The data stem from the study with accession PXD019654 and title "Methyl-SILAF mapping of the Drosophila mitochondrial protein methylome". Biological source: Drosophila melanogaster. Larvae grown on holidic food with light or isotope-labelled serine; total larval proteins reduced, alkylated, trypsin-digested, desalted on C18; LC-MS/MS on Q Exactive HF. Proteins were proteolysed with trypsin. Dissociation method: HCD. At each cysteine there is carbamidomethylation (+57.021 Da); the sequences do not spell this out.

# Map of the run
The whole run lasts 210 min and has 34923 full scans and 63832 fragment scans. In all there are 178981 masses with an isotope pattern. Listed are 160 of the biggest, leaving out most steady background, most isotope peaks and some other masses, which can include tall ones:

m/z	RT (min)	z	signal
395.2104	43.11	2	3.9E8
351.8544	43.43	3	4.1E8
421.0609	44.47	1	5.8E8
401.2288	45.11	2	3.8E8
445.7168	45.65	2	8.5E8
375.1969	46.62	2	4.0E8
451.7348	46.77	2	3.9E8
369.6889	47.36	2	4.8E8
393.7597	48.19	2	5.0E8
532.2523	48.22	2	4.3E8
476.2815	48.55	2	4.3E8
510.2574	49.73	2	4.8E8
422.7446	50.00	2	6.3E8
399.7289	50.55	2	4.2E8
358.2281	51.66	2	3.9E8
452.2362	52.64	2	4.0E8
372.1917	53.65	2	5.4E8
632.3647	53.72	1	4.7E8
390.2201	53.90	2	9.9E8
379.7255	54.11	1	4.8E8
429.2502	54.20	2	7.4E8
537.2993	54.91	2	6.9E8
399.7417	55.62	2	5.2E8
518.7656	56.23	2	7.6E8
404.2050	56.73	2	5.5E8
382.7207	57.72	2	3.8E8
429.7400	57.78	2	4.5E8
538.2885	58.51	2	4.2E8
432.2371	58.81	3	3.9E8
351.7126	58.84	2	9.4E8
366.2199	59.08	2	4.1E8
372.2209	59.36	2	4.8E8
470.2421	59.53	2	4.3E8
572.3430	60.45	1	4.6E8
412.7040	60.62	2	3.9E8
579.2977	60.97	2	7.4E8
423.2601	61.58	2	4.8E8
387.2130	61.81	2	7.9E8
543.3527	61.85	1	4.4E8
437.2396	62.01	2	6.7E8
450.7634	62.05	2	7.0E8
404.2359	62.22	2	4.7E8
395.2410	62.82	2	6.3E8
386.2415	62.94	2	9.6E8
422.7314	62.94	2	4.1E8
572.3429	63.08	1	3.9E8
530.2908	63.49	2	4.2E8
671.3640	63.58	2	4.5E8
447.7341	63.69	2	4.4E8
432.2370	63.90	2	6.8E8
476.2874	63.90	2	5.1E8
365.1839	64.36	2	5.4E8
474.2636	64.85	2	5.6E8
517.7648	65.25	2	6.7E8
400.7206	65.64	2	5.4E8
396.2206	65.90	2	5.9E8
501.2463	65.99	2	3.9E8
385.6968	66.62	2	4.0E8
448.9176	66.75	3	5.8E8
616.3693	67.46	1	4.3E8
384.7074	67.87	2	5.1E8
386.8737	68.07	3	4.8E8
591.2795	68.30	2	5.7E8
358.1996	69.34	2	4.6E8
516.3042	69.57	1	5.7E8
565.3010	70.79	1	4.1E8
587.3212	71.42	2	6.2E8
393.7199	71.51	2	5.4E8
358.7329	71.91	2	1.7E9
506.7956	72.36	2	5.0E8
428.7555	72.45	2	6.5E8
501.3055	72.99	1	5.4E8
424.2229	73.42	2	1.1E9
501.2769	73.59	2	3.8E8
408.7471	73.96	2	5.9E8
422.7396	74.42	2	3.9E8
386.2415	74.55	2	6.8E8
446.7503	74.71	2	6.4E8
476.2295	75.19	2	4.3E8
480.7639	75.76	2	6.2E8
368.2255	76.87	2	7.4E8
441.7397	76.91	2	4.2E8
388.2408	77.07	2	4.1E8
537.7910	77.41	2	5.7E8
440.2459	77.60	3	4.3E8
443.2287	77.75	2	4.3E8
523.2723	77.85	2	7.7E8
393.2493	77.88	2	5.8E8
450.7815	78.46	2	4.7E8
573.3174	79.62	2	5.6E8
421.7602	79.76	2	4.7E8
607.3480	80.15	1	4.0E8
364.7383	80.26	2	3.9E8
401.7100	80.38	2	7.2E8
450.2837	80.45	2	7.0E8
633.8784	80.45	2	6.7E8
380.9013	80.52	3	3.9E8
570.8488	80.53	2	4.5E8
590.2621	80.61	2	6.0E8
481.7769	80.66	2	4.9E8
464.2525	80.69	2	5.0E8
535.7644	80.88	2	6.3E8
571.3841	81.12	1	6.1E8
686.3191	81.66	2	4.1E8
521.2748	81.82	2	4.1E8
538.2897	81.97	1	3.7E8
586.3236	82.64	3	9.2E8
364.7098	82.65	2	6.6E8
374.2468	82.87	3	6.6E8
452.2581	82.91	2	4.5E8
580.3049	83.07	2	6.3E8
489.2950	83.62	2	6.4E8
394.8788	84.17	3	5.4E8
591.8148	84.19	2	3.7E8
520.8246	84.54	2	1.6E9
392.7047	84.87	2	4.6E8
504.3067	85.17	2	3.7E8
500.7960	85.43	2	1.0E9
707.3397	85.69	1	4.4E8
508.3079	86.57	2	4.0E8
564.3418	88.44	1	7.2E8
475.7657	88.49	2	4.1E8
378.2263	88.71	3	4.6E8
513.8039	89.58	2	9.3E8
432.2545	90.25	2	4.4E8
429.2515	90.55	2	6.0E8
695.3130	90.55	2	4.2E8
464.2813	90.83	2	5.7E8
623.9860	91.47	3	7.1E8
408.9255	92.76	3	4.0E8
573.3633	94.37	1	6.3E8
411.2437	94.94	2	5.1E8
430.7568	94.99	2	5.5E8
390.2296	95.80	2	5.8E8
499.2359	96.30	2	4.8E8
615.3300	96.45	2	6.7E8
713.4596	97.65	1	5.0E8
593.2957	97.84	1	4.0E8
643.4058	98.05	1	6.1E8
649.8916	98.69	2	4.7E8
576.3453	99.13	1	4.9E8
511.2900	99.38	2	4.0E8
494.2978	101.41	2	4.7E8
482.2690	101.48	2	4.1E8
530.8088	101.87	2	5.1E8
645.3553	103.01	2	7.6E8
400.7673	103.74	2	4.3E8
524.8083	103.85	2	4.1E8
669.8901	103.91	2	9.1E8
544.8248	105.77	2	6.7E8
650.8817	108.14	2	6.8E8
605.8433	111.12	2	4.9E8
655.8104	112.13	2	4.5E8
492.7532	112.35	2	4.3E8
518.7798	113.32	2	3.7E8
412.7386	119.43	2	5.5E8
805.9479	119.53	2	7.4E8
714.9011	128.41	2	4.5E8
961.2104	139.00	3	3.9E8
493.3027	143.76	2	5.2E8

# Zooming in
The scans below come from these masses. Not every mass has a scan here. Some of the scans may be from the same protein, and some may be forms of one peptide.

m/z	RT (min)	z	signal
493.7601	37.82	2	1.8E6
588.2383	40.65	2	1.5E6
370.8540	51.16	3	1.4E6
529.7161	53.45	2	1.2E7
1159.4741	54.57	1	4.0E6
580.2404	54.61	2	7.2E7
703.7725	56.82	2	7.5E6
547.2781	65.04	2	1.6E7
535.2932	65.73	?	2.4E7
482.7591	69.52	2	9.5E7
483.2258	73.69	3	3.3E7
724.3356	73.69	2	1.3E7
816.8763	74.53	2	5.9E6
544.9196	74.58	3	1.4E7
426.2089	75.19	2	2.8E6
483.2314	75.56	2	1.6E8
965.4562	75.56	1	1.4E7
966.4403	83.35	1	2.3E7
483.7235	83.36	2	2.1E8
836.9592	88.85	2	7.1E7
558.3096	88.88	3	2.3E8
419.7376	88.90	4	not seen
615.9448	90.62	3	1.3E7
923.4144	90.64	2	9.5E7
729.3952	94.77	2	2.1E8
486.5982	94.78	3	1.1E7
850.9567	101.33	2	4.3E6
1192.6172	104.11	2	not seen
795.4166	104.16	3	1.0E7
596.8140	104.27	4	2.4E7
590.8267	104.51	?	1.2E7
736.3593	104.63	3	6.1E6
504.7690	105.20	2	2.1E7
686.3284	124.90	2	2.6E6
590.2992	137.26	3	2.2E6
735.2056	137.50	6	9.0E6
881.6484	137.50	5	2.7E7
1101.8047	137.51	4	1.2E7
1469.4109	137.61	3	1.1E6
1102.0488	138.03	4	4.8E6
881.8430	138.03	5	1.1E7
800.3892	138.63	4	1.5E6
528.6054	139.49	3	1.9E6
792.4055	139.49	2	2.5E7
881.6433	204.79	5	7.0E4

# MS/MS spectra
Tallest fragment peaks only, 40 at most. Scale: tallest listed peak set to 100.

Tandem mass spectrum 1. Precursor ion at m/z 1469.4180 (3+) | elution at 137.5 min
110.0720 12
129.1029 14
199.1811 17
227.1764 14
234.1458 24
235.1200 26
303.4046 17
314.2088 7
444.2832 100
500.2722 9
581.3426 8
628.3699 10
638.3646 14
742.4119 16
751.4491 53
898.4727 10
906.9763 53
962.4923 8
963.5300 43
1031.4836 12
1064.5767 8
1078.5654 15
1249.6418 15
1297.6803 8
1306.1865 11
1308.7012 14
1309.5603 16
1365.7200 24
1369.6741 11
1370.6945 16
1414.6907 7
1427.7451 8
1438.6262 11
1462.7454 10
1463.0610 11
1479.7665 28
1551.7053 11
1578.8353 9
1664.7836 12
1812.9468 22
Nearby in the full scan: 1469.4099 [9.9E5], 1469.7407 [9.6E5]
Peak annotations:
110.0720	H immonium
129.1029	y1-H2O
199.1811	a2
227.1764	b2
234.1458	y2
235.1200	internal PH
314.2088	b3
444.2832	y4
500.2722	b5
581.3426	y5
628.3699	b6
638.3646	y6
742.4119	b7
751.4491	y7
906.9763	y17++
962.4923	y18-H2O++
963.5300	y9
1031.4836	b9
1064.5767	y10
1078.5654	y20++
1249.6418	y23++
1297.6803	y24-NH3++
1306.1865	y24++
1308.7012	y12
1365.7200	y13
1370.6945	y25++
1438.6262	b12
1463.0610	prec-NH3+++
1479.7665	y14
1551.7053	b13
1578.8353	y15
1664.7836	b14
1812.9468	y17
Peptide: ILSADKNCEYDELIEINLDTLEPHVNGPFTPDLGHPISK as its M+2 isotope, very likely

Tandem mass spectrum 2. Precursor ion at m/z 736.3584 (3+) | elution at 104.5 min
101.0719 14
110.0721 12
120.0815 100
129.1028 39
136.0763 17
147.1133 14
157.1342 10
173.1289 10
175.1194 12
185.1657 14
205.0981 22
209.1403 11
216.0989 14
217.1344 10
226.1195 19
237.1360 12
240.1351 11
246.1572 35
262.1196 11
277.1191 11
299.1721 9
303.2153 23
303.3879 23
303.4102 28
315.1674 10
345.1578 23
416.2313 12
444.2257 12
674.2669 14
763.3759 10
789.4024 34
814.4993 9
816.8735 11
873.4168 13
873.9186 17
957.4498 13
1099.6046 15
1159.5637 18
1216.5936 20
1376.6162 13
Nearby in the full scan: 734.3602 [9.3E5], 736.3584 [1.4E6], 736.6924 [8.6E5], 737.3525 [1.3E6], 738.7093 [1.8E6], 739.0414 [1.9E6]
Peak annotations:
101.0719	Q immonium
120.0815	F immonium
129.1028	y1-H2O
147.1133	y1
205.0981	b2
216.0989	internal GGT
262.1196	b3
299.1721	internal LAN
303.2153	y2
315.1674	internal GGTV
345.1578	b4-H2O
444.2257	b5-H2O
789.4024	y6
816.8735	y14++
873.4168	y15++
873.9186	y15++ iso1
1159.5637	y9
1216.5936	y10
1376.6162	y11
Peptide: FGGTVLANACGPCIGQWDRK, near certain

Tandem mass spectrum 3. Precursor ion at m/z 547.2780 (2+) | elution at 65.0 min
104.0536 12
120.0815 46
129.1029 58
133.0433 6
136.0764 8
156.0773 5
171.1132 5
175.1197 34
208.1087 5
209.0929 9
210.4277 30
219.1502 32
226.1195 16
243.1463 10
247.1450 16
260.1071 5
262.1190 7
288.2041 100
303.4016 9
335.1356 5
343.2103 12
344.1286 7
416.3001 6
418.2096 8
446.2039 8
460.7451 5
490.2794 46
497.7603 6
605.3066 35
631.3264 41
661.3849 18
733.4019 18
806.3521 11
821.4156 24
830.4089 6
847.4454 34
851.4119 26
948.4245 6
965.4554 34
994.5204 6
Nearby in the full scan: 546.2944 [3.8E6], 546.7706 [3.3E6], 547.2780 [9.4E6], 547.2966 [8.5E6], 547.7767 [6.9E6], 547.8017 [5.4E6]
Peak annotations:
104.0536	M immonium
136.0764	Y immonium
175.1197	y1
226.1195	b2-NH3
243.1463	b2
288.2041	y2
335.1356	internal NGY
344.1286	internal PMD
446.2039	b4-NH3
631.3264	y5
806.3521	b7
851.4119	y7
948.4245	y8-NH3
965.4554	y8
Peptide: KNGYPMDIR, near certain
Probable second peptide in the scan: VFNKDFPAR/2 at m/z 547.30, with b2 247.1450, y3 343.2103, y4 490.2794, y5 605.3066, y6 733.4019, y7 847.4454, y8 994.5204

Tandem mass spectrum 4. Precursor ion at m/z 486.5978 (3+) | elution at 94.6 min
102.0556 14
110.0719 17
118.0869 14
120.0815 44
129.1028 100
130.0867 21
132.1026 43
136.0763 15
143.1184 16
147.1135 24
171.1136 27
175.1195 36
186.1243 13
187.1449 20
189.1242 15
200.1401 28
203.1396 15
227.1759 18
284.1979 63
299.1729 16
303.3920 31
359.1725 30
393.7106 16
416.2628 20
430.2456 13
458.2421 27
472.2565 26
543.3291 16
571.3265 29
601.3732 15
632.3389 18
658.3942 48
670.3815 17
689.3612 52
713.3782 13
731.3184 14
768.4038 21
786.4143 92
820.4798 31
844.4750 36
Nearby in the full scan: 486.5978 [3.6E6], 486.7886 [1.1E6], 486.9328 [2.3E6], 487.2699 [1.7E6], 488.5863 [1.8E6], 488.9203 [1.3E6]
Peak annotations:
102.0556	E immonium
120.0815	F immonium
175.1195	y1
359.1725	internal PFN
393.7106	y7++
416.2628	y3
458.2421	internal PFNV
472.2565	b4
543.3291	a5
571.3265	b5
632.3389	y5
689.3612	y6
768.4038	y7-H2O
786.4143	y7
Peptide: IPFNVTPGSEQIR, near certain

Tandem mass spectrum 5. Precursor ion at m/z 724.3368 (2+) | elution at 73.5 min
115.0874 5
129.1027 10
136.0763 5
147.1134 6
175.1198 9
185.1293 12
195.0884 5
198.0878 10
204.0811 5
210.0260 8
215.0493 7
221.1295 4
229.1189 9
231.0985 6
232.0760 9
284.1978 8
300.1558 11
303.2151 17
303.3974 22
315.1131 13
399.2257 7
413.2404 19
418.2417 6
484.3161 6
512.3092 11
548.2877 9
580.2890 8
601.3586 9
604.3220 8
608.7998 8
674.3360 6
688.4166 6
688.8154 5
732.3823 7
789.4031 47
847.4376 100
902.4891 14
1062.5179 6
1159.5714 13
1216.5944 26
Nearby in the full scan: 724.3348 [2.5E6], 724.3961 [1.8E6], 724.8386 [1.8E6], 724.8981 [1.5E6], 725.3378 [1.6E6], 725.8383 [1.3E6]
Against scan 2, this peptide measures about 759.39 Da lighter. Recurring here: that scan's y1, y2, y6, y9 and y10.
Peak annotations:
129.1027	y1-H2O
147.1134	y1
204.0811	a2
232.0760	b2
303.2151	y2
315.1131	internal CGP
418.2417	y3
580.2890	y9++
604.3220	y4
608.7998	y10++
688.8154	y11++
732.3823	y5
789.4031	y6
902.4891	y7
1062.5179	y8
1159.5714	y9
1216.5944	y10
Peptide: ACGPCIGQWDRK, near certain

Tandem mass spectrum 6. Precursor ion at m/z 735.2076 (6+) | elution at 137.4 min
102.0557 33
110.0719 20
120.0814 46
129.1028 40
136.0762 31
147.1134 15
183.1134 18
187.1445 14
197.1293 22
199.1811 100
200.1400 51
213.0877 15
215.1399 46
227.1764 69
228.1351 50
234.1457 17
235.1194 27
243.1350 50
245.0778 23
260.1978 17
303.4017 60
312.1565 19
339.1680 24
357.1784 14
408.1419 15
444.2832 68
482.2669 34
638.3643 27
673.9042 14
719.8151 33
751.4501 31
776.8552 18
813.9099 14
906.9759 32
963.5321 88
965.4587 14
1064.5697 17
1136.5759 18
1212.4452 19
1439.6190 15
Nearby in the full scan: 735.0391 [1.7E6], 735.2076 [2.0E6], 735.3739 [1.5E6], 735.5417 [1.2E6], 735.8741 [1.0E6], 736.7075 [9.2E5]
Peak annotations:
102.0557	E immonium
110.0719	H immonium
120.0814	F immonium
129.1028	y1-H2O
136.0762	Y immonium
147.1134	y1
187.1445	internal TL-CO
197.1293	internal TL-H2O
199.1811	a2
200.1400	internal IN-CO
213.0877	internal PD
215.1399	internal TL
227.1764	b2
228.1351	internal IN
234.1457	y2
235.1194	internal PH
243.1350	internal EL
245.0778	internal DE
339.1680	internal EIN-H2O
357.1784	internal EIN
408.1419	internal EYD
444.2832	y4
482.2669	y9++
638.3643	y6
719.8151	b12++
751.4501	y7
906.9759	y17++
963.5321	y9
1064.5697	y10
Peptide: ILSADKNCEYDELIEINLDTLEPHVNGPFTPDLGHPISK as its M+2 isotope, likely; alternatively ILSADKN(+0.98)CEYDELIEINLDTLEPHVNGPFTPDLGHPISK as its M+1 isotope, long shot
Deamidation and a 13C precursor both add about 1 Da.

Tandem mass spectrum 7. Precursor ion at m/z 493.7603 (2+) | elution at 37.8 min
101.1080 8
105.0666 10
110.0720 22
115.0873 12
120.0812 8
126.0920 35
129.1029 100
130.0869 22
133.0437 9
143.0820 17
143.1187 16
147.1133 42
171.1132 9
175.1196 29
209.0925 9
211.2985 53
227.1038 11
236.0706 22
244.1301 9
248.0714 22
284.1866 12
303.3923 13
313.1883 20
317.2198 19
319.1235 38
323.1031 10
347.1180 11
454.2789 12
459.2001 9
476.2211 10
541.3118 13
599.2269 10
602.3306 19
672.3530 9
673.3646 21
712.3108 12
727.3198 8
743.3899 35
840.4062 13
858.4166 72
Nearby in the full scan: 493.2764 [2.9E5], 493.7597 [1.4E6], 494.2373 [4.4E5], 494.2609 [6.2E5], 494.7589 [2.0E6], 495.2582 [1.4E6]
Peak annotations:
101.1080	a1
110.0720	H immonium
129.1029	y1-H2O
130.0869	y1-NH3
147.1133	y1
227.1038	b2-NH3
244.1301	b2
317.2198	y3
454.2789	y4
541.3118	y5
672.3530	y6
727.3198	b7
743.3899	y7
840.4062	b8
858.4166	y8
Peptide: KDAMSHGLK, near certain

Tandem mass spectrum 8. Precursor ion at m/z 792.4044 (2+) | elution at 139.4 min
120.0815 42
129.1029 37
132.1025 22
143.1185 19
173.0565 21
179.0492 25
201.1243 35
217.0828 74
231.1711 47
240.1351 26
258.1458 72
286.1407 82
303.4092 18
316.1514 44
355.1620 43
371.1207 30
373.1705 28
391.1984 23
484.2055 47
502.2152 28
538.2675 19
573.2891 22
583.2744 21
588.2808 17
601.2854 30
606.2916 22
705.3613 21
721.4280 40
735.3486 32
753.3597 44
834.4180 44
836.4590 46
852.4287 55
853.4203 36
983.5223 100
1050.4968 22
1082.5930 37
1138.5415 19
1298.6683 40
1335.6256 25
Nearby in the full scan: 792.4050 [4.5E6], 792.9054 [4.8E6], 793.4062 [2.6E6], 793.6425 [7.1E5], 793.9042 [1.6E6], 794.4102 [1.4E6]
Peak annotations:
120.0815	F immonium
132.1025	y1
173.0565	b2
201.1243	internal IS
217.0828	internal SE
231.1711	y2
258.1458	a3
286.1407	b3
316.1514	internal SEV
355.1620	b4-H2O
373.1705	b4
391.1984	internal FDK
484.2055	b5-H2O
502.2152	b5
538.2675	internal FDKF
573.2891	a6
583.2744	b6-H2O
601.2854	b6
721.4280	y7
836.4590	y8
983.5223	y9
1082.5930	y10
1138.5415	b10
1298.6683	y12
1335.6256	b13-H2O
Peptide: DGISEVFDKFGGTVL, near certain

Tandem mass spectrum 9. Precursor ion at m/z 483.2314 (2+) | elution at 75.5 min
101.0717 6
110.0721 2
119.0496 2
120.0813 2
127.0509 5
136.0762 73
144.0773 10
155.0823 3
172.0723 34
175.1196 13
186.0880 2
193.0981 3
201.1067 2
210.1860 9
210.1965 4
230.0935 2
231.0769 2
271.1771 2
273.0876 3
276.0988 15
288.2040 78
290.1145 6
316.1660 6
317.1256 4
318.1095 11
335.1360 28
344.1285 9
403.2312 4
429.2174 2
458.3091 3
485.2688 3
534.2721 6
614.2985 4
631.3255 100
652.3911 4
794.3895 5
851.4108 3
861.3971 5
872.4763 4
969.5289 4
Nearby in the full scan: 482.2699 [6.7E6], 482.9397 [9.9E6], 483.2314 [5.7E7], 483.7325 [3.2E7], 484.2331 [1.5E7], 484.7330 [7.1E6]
Against scan 3, the neutral mass is about 128.09 Da lighter. Shared peaks include scan 3's y1, y2, y5 and y7.
Peak annotations:
136.0762	Y immonium
144.0773	a2
172.0723	b2
175.1196	y1
271.1771	y2-NH3
288.2040	y2
316.1660	y5++
317.1256	b3-H2O
318.1095	b3-NH3
335.1360	b3
344.1285	internal PMD
403.2312	y3
534.2721	y4
614.2985	y5-NH3
631.3255	y5
794.3895	y6
851.4108	y7
Peptide: NGYPMDIR, near certain

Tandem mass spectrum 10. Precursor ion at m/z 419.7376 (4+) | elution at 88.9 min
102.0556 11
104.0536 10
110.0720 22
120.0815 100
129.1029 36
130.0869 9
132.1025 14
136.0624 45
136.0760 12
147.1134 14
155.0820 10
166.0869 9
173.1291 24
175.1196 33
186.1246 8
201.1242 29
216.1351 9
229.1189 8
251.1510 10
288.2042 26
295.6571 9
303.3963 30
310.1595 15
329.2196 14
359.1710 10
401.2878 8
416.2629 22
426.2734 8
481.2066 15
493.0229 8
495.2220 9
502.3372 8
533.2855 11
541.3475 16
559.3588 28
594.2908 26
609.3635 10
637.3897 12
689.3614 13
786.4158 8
Peak annotations:
102.0556	E immonium
120.0815	F immonium
175.1196	y1
216.1351	b2
288.2042	y2
329.2196	b3
359.1710	internal PFN
416.2629	y3
426.2734	b4
689.3614	y6
786.4158	y7
Peptide: SKIPFNVTPGSEQIR as its M+3 isotope, very likely

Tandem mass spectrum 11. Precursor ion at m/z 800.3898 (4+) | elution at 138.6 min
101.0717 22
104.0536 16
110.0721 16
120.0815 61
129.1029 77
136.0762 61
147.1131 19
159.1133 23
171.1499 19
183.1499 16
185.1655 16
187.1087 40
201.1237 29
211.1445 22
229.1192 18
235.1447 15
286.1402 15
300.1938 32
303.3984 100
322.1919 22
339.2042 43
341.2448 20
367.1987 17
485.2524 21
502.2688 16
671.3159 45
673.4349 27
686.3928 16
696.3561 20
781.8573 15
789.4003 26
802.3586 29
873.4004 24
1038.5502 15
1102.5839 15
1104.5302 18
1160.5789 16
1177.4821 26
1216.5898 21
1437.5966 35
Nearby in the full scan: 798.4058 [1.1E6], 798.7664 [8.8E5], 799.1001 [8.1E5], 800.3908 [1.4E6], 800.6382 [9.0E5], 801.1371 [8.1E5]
Peak annotations:
101.0717	Q immonium
120.0815	F immonium
129.1029	y1-H2O
147.1131	y1
286.1402	b3
789.4003	y6
1216.5898	y10
Peptide: DGISEVFDKFGGTVLANACGPCIGQWDRK as its M+1 isotope, toss-up

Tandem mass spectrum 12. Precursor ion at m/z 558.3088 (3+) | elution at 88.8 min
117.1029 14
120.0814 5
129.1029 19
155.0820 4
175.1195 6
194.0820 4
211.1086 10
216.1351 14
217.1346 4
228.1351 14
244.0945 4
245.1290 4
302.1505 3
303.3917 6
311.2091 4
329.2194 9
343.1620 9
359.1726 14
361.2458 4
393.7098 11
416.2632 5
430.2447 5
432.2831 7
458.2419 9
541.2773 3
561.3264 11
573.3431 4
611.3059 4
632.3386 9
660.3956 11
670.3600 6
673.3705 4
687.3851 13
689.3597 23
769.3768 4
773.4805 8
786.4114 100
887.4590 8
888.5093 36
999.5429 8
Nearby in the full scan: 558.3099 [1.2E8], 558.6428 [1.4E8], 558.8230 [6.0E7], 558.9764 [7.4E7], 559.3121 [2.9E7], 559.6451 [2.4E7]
Relative to scan 4, this peptide measures about 215.13 Da heavier. The peaks in common include that scan's y1, y3, y5, y6, y7 and y7++. Moved by the same mass: scan 4's b4 to 687.3851 (b6 here).
Peak annotations:
120.0814	F immonium
155.0820	internal PG
175.1195	y1
216.1351	b2
217.1346	internal PF-CO
245.1290	internal PF
311.2091	b3-H2O
329.2194	b3
359.1726	internal PFN
393.7098	y7++
416.2632	y3
458.2419	internal PFNV
573.3431	b5
632.3386	y5
670.3600	b6-NH3
687.3851	b6
689.3597	y6
786.4114	y7
887.4590	y8
Peptide: SKIPFNVTPGSEQIR, near certain
Probable second peptide in the scan: VQDLVEATLK/2 at m/z 558.32, with b2 228.1351, b3 343.1620, y3 361.2458, y4 432.2831, y5 561.3264, y6 660.3956, y7 773.4805, y8 888.5093

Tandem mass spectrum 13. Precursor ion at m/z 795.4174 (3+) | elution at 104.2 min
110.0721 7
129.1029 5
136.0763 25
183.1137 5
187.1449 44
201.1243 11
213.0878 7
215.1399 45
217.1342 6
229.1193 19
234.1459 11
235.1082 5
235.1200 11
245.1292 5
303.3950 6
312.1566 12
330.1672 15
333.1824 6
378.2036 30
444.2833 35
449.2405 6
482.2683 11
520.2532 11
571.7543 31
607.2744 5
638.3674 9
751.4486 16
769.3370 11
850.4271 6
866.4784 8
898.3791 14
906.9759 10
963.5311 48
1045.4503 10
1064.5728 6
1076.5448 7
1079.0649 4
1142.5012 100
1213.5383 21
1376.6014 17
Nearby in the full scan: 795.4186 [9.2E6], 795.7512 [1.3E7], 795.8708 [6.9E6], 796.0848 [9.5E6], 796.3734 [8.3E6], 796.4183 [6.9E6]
Peak annotations:
110.0721	H immonium
129.1029	y1-H2O
201.1243	a2
229.1193	b2
234.1459	y2
312.1566	b3-H2O
330.1672	b3
444.2833	y4
482.2683	y9++
520.2532	internal PDLGH
638.3674	y6
751.4486	y7
866.4784	y8
906.9759	y17++
963.5311	y9
1064.5728	y10
1076.5448	b10
Peptide: LDTLEPHVNGPFTPDLGHPISK, near certain

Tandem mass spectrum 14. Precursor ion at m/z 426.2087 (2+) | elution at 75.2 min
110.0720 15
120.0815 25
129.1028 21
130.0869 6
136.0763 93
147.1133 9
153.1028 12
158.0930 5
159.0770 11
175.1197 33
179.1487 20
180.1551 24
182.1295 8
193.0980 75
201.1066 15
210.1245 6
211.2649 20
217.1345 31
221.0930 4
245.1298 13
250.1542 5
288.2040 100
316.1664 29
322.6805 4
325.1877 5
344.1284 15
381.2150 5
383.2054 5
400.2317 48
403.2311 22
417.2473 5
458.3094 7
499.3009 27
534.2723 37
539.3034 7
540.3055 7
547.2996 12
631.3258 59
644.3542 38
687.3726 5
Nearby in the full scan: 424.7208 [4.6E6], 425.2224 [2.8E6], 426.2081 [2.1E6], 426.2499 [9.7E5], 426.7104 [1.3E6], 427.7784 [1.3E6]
Relative to scan 9, the neutral mass is about 114.05 Da lighter. Shared peaks include scan 9's y1, y2, y3, y4, y5 and y5++. Shifted by that mass: that scan's b3 to 221.0930 (b2 here).
Peak annotations:
136.0763	Y immonium
158.0930	y1-NH3
175.1197	y1
193.0980	a2
221.0930	b2
288.2040	y2
316.1664	y5++
344.1284	internal PMD
403.2311	y3
534.2723	y4
631.3258	y5
Peptide: GYPMDIR, near certain

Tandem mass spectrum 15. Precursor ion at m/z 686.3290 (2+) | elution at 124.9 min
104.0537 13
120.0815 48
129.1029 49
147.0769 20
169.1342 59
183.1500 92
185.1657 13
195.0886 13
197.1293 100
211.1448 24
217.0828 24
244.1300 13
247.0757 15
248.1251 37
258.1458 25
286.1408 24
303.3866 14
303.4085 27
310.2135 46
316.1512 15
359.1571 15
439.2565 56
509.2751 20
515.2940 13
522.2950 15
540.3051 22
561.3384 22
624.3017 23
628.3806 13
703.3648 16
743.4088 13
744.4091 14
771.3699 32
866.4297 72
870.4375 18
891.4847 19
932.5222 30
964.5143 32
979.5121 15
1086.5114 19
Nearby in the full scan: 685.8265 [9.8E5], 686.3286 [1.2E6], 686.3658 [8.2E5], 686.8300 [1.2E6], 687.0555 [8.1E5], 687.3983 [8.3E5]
Relative to scan 8, this peptide measures about 212.15 Da lighter. Recurring here: scan 8's b3. Shifted by that mass: scan 8's y7 to 509.2751 (y5 here), y8 to 624.3017 (y6 here), y9 to 771.3699 (y7 here), y10 to 870.4375 (y8 here), y12 to 1086.5114 (y10 here).
Peak annotations:
120.0815	F immonium
258.1458	a3
286.1408	b3
509.2751	y5
624.3017	y6
771.3699	y7
870.4375	y8
1086.5114	y10
Peptide: DGISEVFDKFGGT, very likely

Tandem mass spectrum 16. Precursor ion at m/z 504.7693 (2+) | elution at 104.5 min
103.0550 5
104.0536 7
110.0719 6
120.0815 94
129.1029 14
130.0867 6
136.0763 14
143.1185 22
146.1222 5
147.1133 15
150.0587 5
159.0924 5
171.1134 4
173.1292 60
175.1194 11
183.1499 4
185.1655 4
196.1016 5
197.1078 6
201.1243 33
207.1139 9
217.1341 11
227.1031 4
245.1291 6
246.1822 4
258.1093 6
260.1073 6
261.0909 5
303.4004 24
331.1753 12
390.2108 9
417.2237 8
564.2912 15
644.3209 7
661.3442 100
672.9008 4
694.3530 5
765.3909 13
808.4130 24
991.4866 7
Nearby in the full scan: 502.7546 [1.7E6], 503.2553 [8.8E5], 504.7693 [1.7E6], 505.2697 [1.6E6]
Peak annotations:
120.0815	F immonium
173.1292	a2
175.1194	y1
201.1243	b2
217.1341	internal FP-CO
245.1291	internal FP
331.1753	y5++
417.2237	y3
564.2912	y4
644.3209	y5-NH3
661.3442	y5
808.4130	y6
Peptide: SLFPFNQR, near certain

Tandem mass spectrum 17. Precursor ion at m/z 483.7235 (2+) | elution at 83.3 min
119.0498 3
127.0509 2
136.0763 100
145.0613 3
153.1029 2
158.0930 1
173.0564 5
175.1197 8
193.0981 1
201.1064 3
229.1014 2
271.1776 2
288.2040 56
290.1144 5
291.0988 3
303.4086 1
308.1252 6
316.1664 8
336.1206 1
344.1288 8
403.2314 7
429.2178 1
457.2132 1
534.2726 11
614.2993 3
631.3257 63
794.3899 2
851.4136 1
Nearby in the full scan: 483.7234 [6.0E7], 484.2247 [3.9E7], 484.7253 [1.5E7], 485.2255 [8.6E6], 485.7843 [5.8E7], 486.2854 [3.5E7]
Relative to scan 9, this peptide measures about 0.98 Da heavier. Recurring here: scan 9's y1, y2, y3, y4, y5, y5++, y6 and y7. Shifted by that mass: that scan's b2 to 173.0564, b3 to 336.1206.
Peak annotations:
136.0763	Y immonium
145.0613	a2
158.0930	y1-NH3
173.0564	b2
175.1197	y1
201.1064	internal PM-CO
229.1014	internal PM
271.1776	y2-NH3
288.2040	y2
308.1252	a3
316.1664	y5++
336.1206	b3
344.1288	internal PMD
403.2314	y3
457.2132	internal PMDI
534.2726	y4
614.2993	y5-NH3
631.3257	y5
794.3899	y6
851.4136	y7
Peptide: N(+0.98)GYPMDIR, near certain

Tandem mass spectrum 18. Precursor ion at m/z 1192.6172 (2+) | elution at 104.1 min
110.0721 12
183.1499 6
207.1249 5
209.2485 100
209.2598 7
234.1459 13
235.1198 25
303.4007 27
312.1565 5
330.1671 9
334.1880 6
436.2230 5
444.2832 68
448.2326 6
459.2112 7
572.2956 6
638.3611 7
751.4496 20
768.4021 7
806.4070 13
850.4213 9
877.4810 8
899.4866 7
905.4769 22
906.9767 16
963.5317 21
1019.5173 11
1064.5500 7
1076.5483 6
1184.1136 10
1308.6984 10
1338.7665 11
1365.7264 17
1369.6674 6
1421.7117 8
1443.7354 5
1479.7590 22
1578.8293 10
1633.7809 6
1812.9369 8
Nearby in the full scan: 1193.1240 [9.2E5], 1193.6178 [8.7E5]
The same neutral mass as scan 13, at another charge and at about the same time. Shared peaks include that scan's b3, b10, y2, y4, y6, y7, y9 and y17++.
Peak annotations:
110.0721	H immonium
207.1249	internal PH-CO
234.1459	y2
235.1198	internal PH
312.1565	b3-H2O
330.1671	b3
334.1880	internal PHV
444.2832	y4
448.2326	internal PHVN
459.2112	internal DTLE
572.2956	b5
638.3611	y6
751.4496	y7
806.4070	b7
877.4810	a8
905.4769	b8
906.9767	y17++
963.5317	y9
1019.5173	b9
1076.5483	b10
1184.1136	prec-NH3++
1308.6984	y12
1365.7264	y13
1421.7117	b13
1479.7590	y14
1578.8293	y15
1633.7809	b15
1812.9369	y17
Peptide: LDTLEPHVNGPFTPDLGHPISK, near certain

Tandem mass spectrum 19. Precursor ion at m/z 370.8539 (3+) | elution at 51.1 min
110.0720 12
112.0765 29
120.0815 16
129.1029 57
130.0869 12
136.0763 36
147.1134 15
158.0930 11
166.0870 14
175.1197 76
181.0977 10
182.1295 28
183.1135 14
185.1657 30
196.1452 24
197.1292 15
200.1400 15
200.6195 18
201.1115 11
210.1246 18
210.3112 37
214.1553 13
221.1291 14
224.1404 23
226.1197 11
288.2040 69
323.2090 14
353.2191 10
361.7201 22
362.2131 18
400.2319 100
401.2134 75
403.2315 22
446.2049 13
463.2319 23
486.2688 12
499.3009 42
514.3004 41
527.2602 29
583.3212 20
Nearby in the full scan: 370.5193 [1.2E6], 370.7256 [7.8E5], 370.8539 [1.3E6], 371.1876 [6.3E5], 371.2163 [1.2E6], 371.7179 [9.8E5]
Peak annotations:
136.0763	Y immonium
158.0930	y1-NH3
175.1197	y1
226.1197	b2-NH3
288.2040	y2
403.2315	y3
446.2049	b4-NH3
463.2319	b4
486.2688	y4-CH4SO
583.3212	y5-CH4SO
Peptide: KNGYPM(+15.99)DIR as its M+1 isotope, near certain

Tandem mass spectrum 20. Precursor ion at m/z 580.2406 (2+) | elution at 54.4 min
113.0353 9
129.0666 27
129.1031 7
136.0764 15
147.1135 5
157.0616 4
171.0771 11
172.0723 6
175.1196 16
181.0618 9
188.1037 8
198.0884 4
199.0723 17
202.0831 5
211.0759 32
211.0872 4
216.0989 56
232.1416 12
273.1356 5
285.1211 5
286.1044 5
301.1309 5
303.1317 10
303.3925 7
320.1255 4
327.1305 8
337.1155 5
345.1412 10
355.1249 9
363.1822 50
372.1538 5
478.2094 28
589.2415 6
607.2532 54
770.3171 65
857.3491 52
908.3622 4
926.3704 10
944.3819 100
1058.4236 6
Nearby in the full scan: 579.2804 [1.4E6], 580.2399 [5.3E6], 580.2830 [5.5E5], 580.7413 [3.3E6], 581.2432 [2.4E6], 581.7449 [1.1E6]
Peak annotations:
136.0764	Y immonium
175.1196	y1
188.1037	a2
198.0884	b2-H2O
199.0723	b2-NH3
202.0831	internal NS
216.0989	b2
232.1416	y2
285.1211	b3-H2O
286.1044	b3-NH3
303.1317	b3
363.1822	y3
372.1538	b4-H2O
478.2094	y4
589.2415	y5-H2O
607.2532	y5
770.3171	y6
857.3491	y7
926.3704	y8-H2O
944.3819	y8
1058.4236	y9
Peptide: TNSSYEDMGR, near certain

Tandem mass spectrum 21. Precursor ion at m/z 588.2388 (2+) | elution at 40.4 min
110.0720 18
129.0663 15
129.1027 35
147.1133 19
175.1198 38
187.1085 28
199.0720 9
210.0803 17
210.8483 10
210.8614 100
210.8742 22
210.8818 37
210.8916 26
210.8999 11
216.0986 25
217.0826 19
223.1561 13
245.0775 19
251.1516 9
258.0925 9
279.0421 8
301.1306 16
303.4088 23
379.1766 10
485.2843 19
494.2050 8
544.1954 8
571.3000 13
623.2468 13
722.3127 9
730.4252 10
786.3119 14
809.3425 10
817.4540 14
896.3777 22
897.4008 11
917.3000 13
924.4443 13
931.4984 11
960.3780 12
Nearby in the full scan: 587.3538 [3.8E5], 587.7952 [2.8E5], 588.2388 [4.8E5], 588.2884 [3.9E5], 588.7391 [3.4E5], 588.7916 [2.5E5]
Relative to scan 20, the neutral mass is about 16.00 Da heavier. Recurring here: that scan's b2 and y1. Moved by the same mass: that scan's y3 to 379.1766, y4 to 494.2050, y5 to 623.2468, y6 to 786.3119, y8 to 960.3780.
Peak annotations:
175.1198	y1
199.0720	b2-NH3
216.0986	b2
379.1766	y3
494.2050	y4
623.2468	y5
722.3127	y6-CH4SO
786.3119	y6
809.3425	y7-CH4SO
896.3777	y8-CH4SO
960.3780	y8
Peptide: TNSSYEDM(+15.99)GR, near certain

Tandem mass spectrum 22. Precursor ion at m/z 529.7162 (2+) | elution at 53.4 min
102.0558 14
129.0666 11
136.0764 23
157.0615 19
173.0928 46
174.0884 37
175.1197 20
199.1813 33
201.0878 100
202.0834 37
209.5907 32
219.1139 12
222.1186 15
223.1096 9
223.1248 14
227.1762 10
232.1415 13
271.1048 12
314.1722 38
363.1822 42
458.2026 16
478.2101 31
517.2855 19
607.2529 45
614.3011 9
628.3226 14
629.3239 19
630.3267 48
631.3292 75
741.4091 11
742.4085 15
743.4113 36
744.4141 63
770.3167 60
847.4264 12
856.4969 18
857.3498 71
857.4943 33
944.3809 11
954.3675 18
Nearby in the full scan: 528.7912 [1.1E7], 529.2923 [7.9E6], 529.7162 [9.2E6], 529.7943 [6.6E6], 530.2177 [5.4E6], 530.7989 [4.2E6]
Compared with scan 20, this peptide measures about 101.05 Da lighter. Shared peaks include that scan's y1, y2, y3, y4, y5, y6, y7 and y8. Moved by the same mass: scan 20's b3 to 202.0834 (b2 here).
Peak annotations:
102.0558	E immonium
136.0764	Y immonium
174.0884	a2
175.1197	y1
202.0834	b2
232.1415	y2
271.1048	b3-H2O
363.1822	y3
478.2101	y4
607.2529	y5
770.3167	y6
857.3498	y7
944.3809	y8
Peptide: NSSYEDMGR, near certain

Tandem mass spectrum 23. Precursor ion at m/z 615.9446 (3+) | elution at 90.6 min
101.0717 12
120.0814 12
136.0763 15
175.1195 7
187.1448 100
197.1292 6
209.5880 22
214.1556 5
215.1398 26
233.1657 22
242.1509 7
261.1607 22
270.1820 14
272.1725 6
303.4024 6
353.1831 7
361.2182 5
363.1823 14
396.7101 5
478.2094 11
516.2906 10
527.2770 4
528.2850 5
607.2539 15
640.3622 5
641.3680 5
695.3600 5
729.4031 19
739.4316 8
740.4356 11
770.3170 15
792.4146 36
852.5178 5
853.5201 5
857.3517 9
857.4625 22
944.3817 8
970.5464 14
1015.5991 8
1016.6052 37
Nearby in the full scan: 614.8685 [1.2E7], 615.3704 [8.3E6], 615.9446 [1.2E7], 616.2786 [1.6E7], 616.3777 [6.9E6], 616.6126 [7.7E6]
Against scan 20, this peptide measures about 686.35 Da heavier. Recurring here: scan 20's y1, y3, y4, y5, y6, y7 and y8.
Peak annotations:
136.0763	Y immonium
175.1195	y1
270.1820	b3
363.1823	y3
478.2094	y4
607.2539	y5
770.3170	y6
857.3517	y7
944.3817	y8
Peptide: VGLIGSCTNSSYEDMGR, near certain

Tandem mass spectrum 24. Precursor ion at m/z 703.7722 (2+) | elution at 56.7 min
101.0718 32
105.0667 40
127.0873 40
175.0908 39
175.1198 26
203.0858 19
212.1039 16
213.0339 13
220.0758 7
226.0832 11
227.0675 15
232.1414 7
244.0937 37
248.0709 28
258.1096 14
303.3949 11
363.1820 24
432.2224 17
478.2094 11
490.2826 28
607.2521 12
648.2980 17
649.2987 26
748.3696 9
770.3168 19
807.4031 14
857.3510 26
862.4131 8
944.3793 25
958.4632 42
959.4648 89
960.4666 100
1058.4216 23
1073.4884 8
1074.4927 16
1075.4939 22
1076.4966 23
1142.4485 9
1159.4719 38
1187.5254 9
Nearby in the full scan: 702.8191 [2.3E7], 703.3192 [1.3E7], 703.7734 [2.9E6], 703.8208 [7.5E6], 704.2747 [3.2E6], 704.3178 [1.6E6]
Compared with scan 20, the neutral mass is about 247.06 Da heavier. Shared peaks include that scan's y2, y3, y4, y5, y6, y7, y8 and y9.
Peak annotations:
175.1198	y1
220.0758	a2
232.1414	y2
248.0709	b2
363.1820	y3
478.2094	y4
607.2521	y5
770.3168	y6
857.3510	y7
944.3793	y8
1058.4216	y9
1142.4485	y10-NH3
1159.4719	y10
Peptide: SCTNSSYEDMGR, near certain

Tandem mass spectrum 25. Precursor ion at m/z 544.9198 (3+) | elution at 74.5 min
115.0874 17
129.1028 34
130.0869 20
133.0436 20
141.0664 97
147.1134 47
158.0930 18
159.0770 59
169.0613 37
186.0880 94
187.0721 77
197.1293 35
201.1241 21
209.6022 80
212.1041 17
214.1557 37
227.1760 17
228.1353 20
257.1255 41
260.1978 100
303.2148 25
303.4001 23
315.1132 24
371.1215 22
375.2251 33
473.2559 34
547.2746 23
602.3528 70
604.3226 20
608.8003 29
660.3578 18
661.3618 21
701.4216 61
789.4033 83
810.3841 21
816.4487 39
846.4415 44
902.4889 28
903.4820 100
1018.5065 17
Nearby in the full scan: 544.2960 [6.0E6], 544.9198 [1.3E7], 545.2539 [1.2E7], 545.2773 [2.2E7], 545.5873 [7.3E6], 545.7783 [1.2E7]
Against scan 5, this peptide measures about 185.08 Da heavier. The peaks in common include that scan's y1, y2, y4, y6, y7 and y10++.
Peak annotations:
129.1028	y1-H2O
130.0869	y1-NH3
133.0436	C(cam) immonium
147.1134	y1
158.0930	a2
169.0613	b2-NH3
186.0880	b2
257.1255	b3
303.2148	y2
315.1132	internal CGP
604.3226	y4
608.8003	y10++
789.4033	y6
902.4889	y7
Peptide: ANACGPCIGQWDRK, near certain

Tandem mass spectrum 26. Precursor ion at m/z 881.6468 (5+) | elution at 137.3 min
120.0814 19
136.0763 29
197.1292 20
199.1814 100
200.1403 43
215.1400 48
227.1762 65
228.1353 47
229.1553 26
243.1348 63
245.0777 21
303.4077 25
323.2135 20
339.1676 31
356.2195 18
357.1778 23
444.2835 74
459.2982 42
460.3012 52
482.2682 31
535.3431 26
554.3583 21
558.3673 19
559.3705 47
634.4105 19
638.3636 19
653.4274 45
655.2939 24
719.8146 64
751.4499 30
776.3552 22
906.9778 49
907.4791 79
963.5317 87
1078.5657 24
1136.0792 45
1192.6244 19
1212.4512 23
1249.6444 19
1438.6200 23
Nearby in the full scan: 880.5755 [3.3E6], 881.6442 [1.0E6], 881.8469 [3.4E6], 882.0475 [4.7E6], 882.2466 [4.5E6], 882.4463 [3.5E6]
Against scan 13, the neutral mass is about 2019.97 Da heavier. The peaks in common include that scan's y4, y6, y7, y9, y9++ and y17++.
Peak annotations:
120.0814	F immonium
136.0763	Y immonium
197.1292	internal TL-H2O
199.1814	a2
200.1403	internal IN-CO
215.1400	internal TL
227.1762	b2
228.1353	internal IN
243.1348	internal EL
245.0777	internal DE
339.1676	internal EIN-H2O
356.2195	internal ELI
357.1778	internal EIN
444.2835	y4
482.2682	y9++
638.3636	y6
655.2939	b11++
719.8146	b12++
751.4499	y7
776.3552	b13++
906.9778	y17++
907.4791	y17++ iso1
963.5317	y9
1078.5657	y20++
1136.0792	y21++
1192.6244	y22++
1249.6444	y23++
1438.6200	b12
Peptide: ILSADKNCEYDELIEINLDTLEPHVNGPFTPDLGHPISK, very likely

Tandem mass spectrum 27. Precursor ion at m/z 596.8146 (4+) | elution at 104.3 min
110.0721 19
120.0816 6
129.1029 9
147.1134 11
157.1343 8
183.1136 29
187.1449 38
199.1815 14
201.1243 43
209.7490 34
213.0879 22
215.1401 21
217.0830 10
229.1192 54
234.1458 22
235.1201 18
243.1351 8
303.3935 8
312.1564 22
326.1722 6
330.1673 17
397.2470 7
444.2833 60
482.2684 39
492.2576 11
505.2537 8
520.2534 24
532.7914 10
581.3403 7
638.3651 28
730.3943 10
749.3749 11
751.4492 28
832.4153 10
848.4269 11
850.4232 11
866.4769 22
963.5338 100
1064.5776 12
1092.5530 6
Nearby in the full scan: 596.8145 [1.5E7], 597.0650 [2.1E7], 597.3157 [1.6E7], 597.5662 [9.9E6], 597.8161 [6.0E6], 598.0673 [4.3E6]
The same neutral mass as scan 13, in a different charge state and at about the same time. The peaks in common include scan 13's y2, y4, y6, y7, y8, y9, y9++ and y10.
Peak annotations:
110.0721	H immonium
120.0816	F immonium
129.1029	y1-H2O
147.1134	y1
187.1449	internal TL-CO
201.1243	a2
213.0879	internal PD
215.1401	internal TL
217.0830	internal DT
229.1192	b2
234.1458	y2
235.1201	internal PH
243.1351	internal LE
312.1564	b3-H2O
326.1722	internal PDL
330.1673	b3
444.2833	y4
482.2684	y9++
505.2537	internal PHVNG
520.2534	internal PDLGH
532.7914	y10++
581.3403	y5
638.3651	y6
751.4492	y7
866.4769	y8
963.5338	y9
1064.5776	y10
Peptide: LDTLEPHVNGPFTPDLGHPISK, near certain

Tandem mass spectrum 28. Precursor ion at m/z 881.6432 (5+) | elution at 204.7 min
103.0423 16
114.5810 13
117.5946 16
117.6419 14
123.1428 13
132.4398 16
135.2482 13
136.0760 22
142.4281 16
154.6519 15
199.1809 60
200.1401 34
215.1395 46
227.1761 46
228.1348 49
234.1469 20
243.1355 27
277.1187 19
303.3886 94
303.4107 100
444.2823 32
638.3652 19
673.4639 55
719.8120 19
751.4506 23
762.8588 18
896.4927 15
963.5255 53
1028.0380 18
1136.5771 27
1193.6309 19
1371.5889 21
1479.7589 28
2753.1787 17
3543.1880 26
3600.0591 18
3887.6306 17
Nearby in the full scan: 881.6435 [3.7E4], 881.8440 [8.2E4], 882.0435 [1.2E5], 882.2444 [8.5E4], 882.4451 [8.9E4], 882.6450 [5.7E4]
The same precursor as scan 26, but 67 min later. Recurring here: that scan's b2, b12++, y4, y6, y7 and y9.
Peak annotations:
136.0760	Y immonium
199.1809	a2
227.1761	b2
234.1469	y2
444.2823	y4
638.3652	y6
719.8120	b12++
751.4506	y7
963.5255	y9
1028.0380	y19++
1193.6309	y11-H2O
1479.7589	y14
Peptide: ILSADKNCEYDELIEINLDTLEPHVNGPFTPDLGHPISK, toss-up

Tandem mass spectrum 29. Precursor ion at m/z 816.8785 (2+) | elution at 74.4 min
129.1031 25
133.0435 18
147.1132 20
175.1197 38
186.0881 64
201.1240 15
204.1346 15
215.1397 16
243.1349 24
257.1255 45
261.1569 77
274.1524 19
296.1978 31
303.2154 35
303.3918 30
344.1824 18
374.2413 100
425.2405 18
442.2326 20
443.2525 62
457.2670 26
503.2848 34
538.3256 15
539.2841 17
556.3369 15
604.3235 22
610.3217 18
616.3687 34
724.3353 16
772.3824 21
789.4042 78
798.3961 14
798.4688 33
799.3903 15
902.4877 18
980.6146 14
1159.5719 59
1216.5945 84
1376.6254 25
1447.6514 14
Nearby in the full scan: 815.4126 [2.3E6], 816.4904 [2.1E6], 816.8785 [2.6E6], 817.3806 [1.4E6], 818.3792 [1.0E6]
The same neutral mass as scan 25, at another charge and at about the same time. Recurring here: that scan's b2, b3, y1, y2, y4, y6 and y7.
Peak annotations:
129.1031	y1-H2O
133.0435	C(cam) immonium
147.1132	y1
186.0881	b2
257.1255	b3
303.2154	y2
604.3235	y4
724.3353	y12++
772.3824	y6-NH3
789.4042	y6
902.4877	y7
1159.5719	y9
1216.5945	y10
1376.6254	y11
1447.6514	y12
Peptide: ANACGPCIGQWDRK, near certain

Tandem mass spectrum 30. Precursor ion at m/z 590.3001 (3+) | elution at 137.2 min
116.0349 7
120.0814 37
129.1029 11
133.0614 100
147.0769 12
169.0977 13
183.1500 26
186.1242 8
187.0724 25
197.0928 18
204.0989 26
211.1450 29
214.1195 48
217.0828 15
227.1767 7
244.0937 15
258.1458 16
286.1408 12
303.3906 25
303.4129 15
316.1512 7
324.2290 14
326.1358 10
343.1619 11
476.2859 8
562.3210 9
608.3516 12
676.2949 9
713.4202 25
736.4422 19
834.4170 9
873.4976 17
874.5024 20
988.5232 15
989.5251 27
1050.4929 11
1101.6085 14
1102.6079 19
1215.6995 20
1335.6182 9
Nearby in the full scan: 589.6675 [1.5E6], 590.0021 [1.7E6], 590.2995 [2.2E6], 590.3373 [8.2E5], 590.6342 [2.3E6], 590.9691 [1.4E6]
Peak annotations:
116.0349	y1-NH3
120.0814	F immonium
133.0614	y1
187.0724	y2-NH3
204.0989	y2
258.1458	a3
286.1408	b3
316.1512	internal SEV
1335.6182	b13-H2O
Peptide: DGISEVFDKFGGTVLAN, toss-up

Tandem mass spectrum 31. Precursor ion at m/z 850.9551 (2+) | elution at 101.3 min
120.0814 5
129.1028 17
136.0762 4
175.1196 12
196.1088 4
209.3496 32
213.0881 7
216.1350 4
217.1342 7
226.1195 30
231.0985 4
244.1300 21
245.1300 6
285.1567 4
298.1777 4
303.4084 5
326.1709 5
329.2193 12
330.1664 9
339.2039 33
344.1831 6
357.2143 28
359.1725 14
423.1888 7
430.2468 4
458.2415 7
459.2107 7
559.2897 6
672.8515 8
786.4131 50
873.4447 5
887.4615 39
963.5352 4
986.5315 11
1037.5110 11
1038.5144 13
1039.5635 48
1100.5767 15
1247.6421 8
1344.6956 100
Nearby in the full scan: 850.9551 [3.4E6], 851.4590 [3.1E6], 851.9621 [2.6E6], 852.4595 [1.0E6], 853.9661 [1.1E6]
Compared with scan 12, the neutral mass is about 27.99 Da heavier. The peaks in common include that scan's y1, y7 and y8. Shifted by that mass: that scan's b2 to 244.1300, b3 to 357.2143.
Peak annotations:
120.0814	F immonium
175.1196	y1
216.1350	a2
217.1342	internal PF-CO
226.1195	b2-H2O
244.1300	b2
245.1300	internal PF
298.1777	internal VTP
329.2193	a3
339.2039	b3-H2O
357.2143	b3
359.1725	internal PFN
458.2415	internal PFNV
559.2897	internal PFNVT
672.8515	y12++
786.4131	y7
887.4615	y8
986.5315	y9
1100.5767	y10
1247.6421	y11
1344.6956	y12
Peptide: (+27.99)-SKIPFNVTPGSEQIR, likely; alternatively S(+27.99)KIPFNVTPGSEQIR, long shot; alternatively SK(+27.99)IPFNVTPGSEQIR, long shot
Too few site-determining ions to place the modification firmly.

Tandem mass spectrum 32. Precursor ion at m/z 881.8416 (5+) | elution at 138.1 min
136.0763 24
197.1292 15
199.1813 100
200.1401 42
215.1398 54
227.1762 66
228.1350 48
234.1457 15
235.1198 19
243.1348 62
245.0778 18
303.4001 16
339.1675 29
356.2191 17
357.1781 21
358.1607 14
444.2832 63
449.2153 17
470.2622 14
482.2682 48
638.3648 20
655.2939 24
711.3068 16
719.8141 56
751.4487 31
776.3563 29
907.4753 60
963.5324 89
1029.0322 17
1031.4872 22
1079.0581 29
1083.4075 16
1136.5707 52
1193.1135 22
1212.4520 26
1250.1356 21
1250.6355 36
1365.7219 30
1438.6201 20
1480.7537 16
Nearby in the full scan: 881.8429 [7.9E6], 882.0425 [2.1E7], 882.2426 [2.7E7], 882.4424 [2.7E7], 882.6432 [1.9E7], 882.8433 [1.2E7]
Compared with scan 26, the neutral mass is about 0.97 Da heavier. Shared peaks include that scan's b12, b12++, b13++, y4, y6, y7, y9 and y9++. Shifted by that mass, divided by the ion's charge: that scan's y17++ to 907.4753, y20++ to 1079.0581, y21++ to 1136.5707, y22++ to 1193.1135, y23++ to 1250.1356.
Peak annotations:
136.0763	Y immonium
197.1292	internal TL-H2O
199.1813	a2
200.1401	internal IN-CO
215.1398	internal TL
227.1762	b2
228.1350	internal IN
234.1457	y2
235.1198	internal PH
243.1348	internal EL
245.0778	internal DE
339.1675	internal EIN-H2O
356.2191	internal ELI
357.1781	internal EIN
358.1607	internal DEL
444.2832	y4
449.2153	internal PHVN(+0.98)
470.2622	internal IEIN
482.2682	y9++
638.3648	y6
655.2939	b11++
711.3068	b12-NH3++
719.8141	b12++
751.4487	y7
776.3563	b13++
907.4753	y17++
963.5324	y9
1031.4872	b9
1079.0581	y20++
1136.5707	y21++
1193.1135	y22++
1250.1356	y23++
1250.6355	y23++ iso1
1365.7219	y13
1438.6201	b12
1480.7537	y14
Peptide: ILSADKNCEYDELIEINLDTLEPHVN(+0.98)GPFTPDLGHPISK, very likely

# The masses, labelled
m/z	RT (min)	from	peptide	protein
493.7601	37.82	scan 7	KDAMSHGLK	mAcon1
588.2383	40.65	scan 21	TNSSYEDM(+15.99)GR	mAcon1
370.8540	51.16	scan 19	KNGYPM(+15.99)DIR as its M+1 isotope	mAcon1
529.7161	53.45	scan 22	NSSYEDMGR	mAcon1
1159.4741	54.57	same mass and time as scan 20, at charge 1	TNSSYEDMGR	mAcon1
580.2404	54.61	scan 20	TNSSYEDMGR	mAcon1
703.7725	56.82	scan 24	SCTNSSYEDMGR	mAcon1
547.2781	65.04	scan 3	KNGYPMDIR	mAcon1
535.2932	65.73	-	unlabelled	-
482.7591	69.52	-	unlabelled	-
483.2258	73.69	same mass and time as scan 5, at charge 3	ACGPCIGQWDRK	mAcon1
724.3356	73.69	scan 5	ACGPCIGQWDRK	mAcon1
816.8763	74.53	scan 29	ANACGPCIGQWDRK	mAcon1
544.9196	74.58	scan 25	ANACGPCIGQWDRK	mAcon1
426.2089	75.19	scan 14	GYPMDIR	mAcon1
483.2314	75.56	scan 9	NGYPMDIR	mAcon1
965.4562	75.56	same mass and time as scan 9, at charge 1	NGYPMDIR	mAcon1
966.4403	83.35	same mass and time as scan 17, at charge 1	N(+0.98)GYPMDIR	mAcon1
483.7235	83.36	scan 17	N(+0.98)GYPMDIR	mAcon1
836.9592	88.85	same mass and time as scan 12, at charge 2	SKIPFNVTPGSEQIR	mAcon1
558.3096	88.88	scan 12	SKIPFNVTPGSEQIR	mAcon1
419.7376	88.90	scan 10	SKIPFNVTPGSEQIR as its M+3 isotope	mAcon1
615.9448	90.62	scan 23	VGLIGSCTNSSYEDMGR	mAcon1
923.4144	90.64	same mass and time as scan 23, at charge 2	VGLIGSCTNSSYEDMGR	mAcon1
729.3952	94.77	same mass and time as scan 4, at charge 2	IPFNVTPGSEQIR	mAcon1
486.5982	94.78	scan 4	IPFNVTPGSEQIR	mAcon1
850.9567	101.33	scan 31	(+27.99)-SKIPFNVTPGSEQIR (site uncertain)	mAcon1
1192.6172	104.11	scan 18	LDTLEPHVNGPFTPDLGHPISK	mAcon1
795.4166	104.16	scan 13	LDTLEPHVNGPFTPDLGHPISK	mAcon1
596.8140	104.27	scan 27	LDTLEPHVNGPFTPDLGHPISK	mAcon1
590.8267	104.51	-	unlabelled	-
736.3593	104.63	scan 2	FGGTVLANACGPCIGQWDRK	mAcon1
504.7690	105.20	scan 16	SLFPFNQR	mAcon1
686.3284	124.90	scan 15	DGISEVFDKFGGT	mAcon1
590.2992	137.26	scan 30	DGISEVFDKFGGTVLAN (uncertain)	mAcon1, if the peptide is right
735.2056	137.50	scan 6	ILSADKNCEYDELIEINLDTLEPHVNGPFTPDLGHPISK as its M+2 isotope (uncertain)	mAcon1
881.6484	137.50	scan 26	ILSADKNCEYDELIEINLDTLEPHVNGPFTPDLGHPISK	mAcon1
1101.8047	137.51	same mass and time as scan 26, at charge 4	ILSADKNCEYDELIEINLDTLEPHVNGPFTPDLGHPISK	mAcon1
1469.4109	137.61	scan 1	ILSADKNCEYDELIEINLDTLEPHVNGPFTPDLGHPISK as its M+2 isotope	mAcon1
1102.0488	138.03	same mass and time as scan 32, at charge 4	ILSADKNCEYDELIEINLDTLEPHVN(+0.98)GPFTPDLGHPISK	mAcon1
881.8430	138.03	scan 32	ILSADKNCEYDELIEINLDTLEPHVN(+0.98)GPFTPDLGHPISK	mAcon1
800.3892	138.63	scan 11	DGISEVFDKFGGTVLANACGPCIGQWDRK as its M+1 isotope (uncertain)	mAcon1, if the peptide is right
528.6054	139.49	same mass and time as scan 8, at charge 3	DGISEVFDKFGGTVL	mAcon1
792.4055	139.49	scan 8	DGISEVFDKFGGTVL	mAcon1
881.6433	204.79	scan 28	ILSADKNCEYDELIEINLDTLEPHVNGPFTPDLGHPISK (uncertain)	mAcon1, if the peptide is right

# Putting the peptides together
- Scans 1, 2, 3, 4, 5, 6, 7, 8, 9, 10, 12, 13, 14, 15, 16, 17, 18, 19, 20, 21, 22, 23, 24, 25, 26, 27, 29, 31 and 32: 18 peptides of Aconitate hydratase, mitochondrial (mAcon1, Q9VIE8). These scans cover residues 302-309, 333-371, 378-403, 409-432 and 438-466 of its 787 residues. Scans 11, 28 and 30 may belong here too.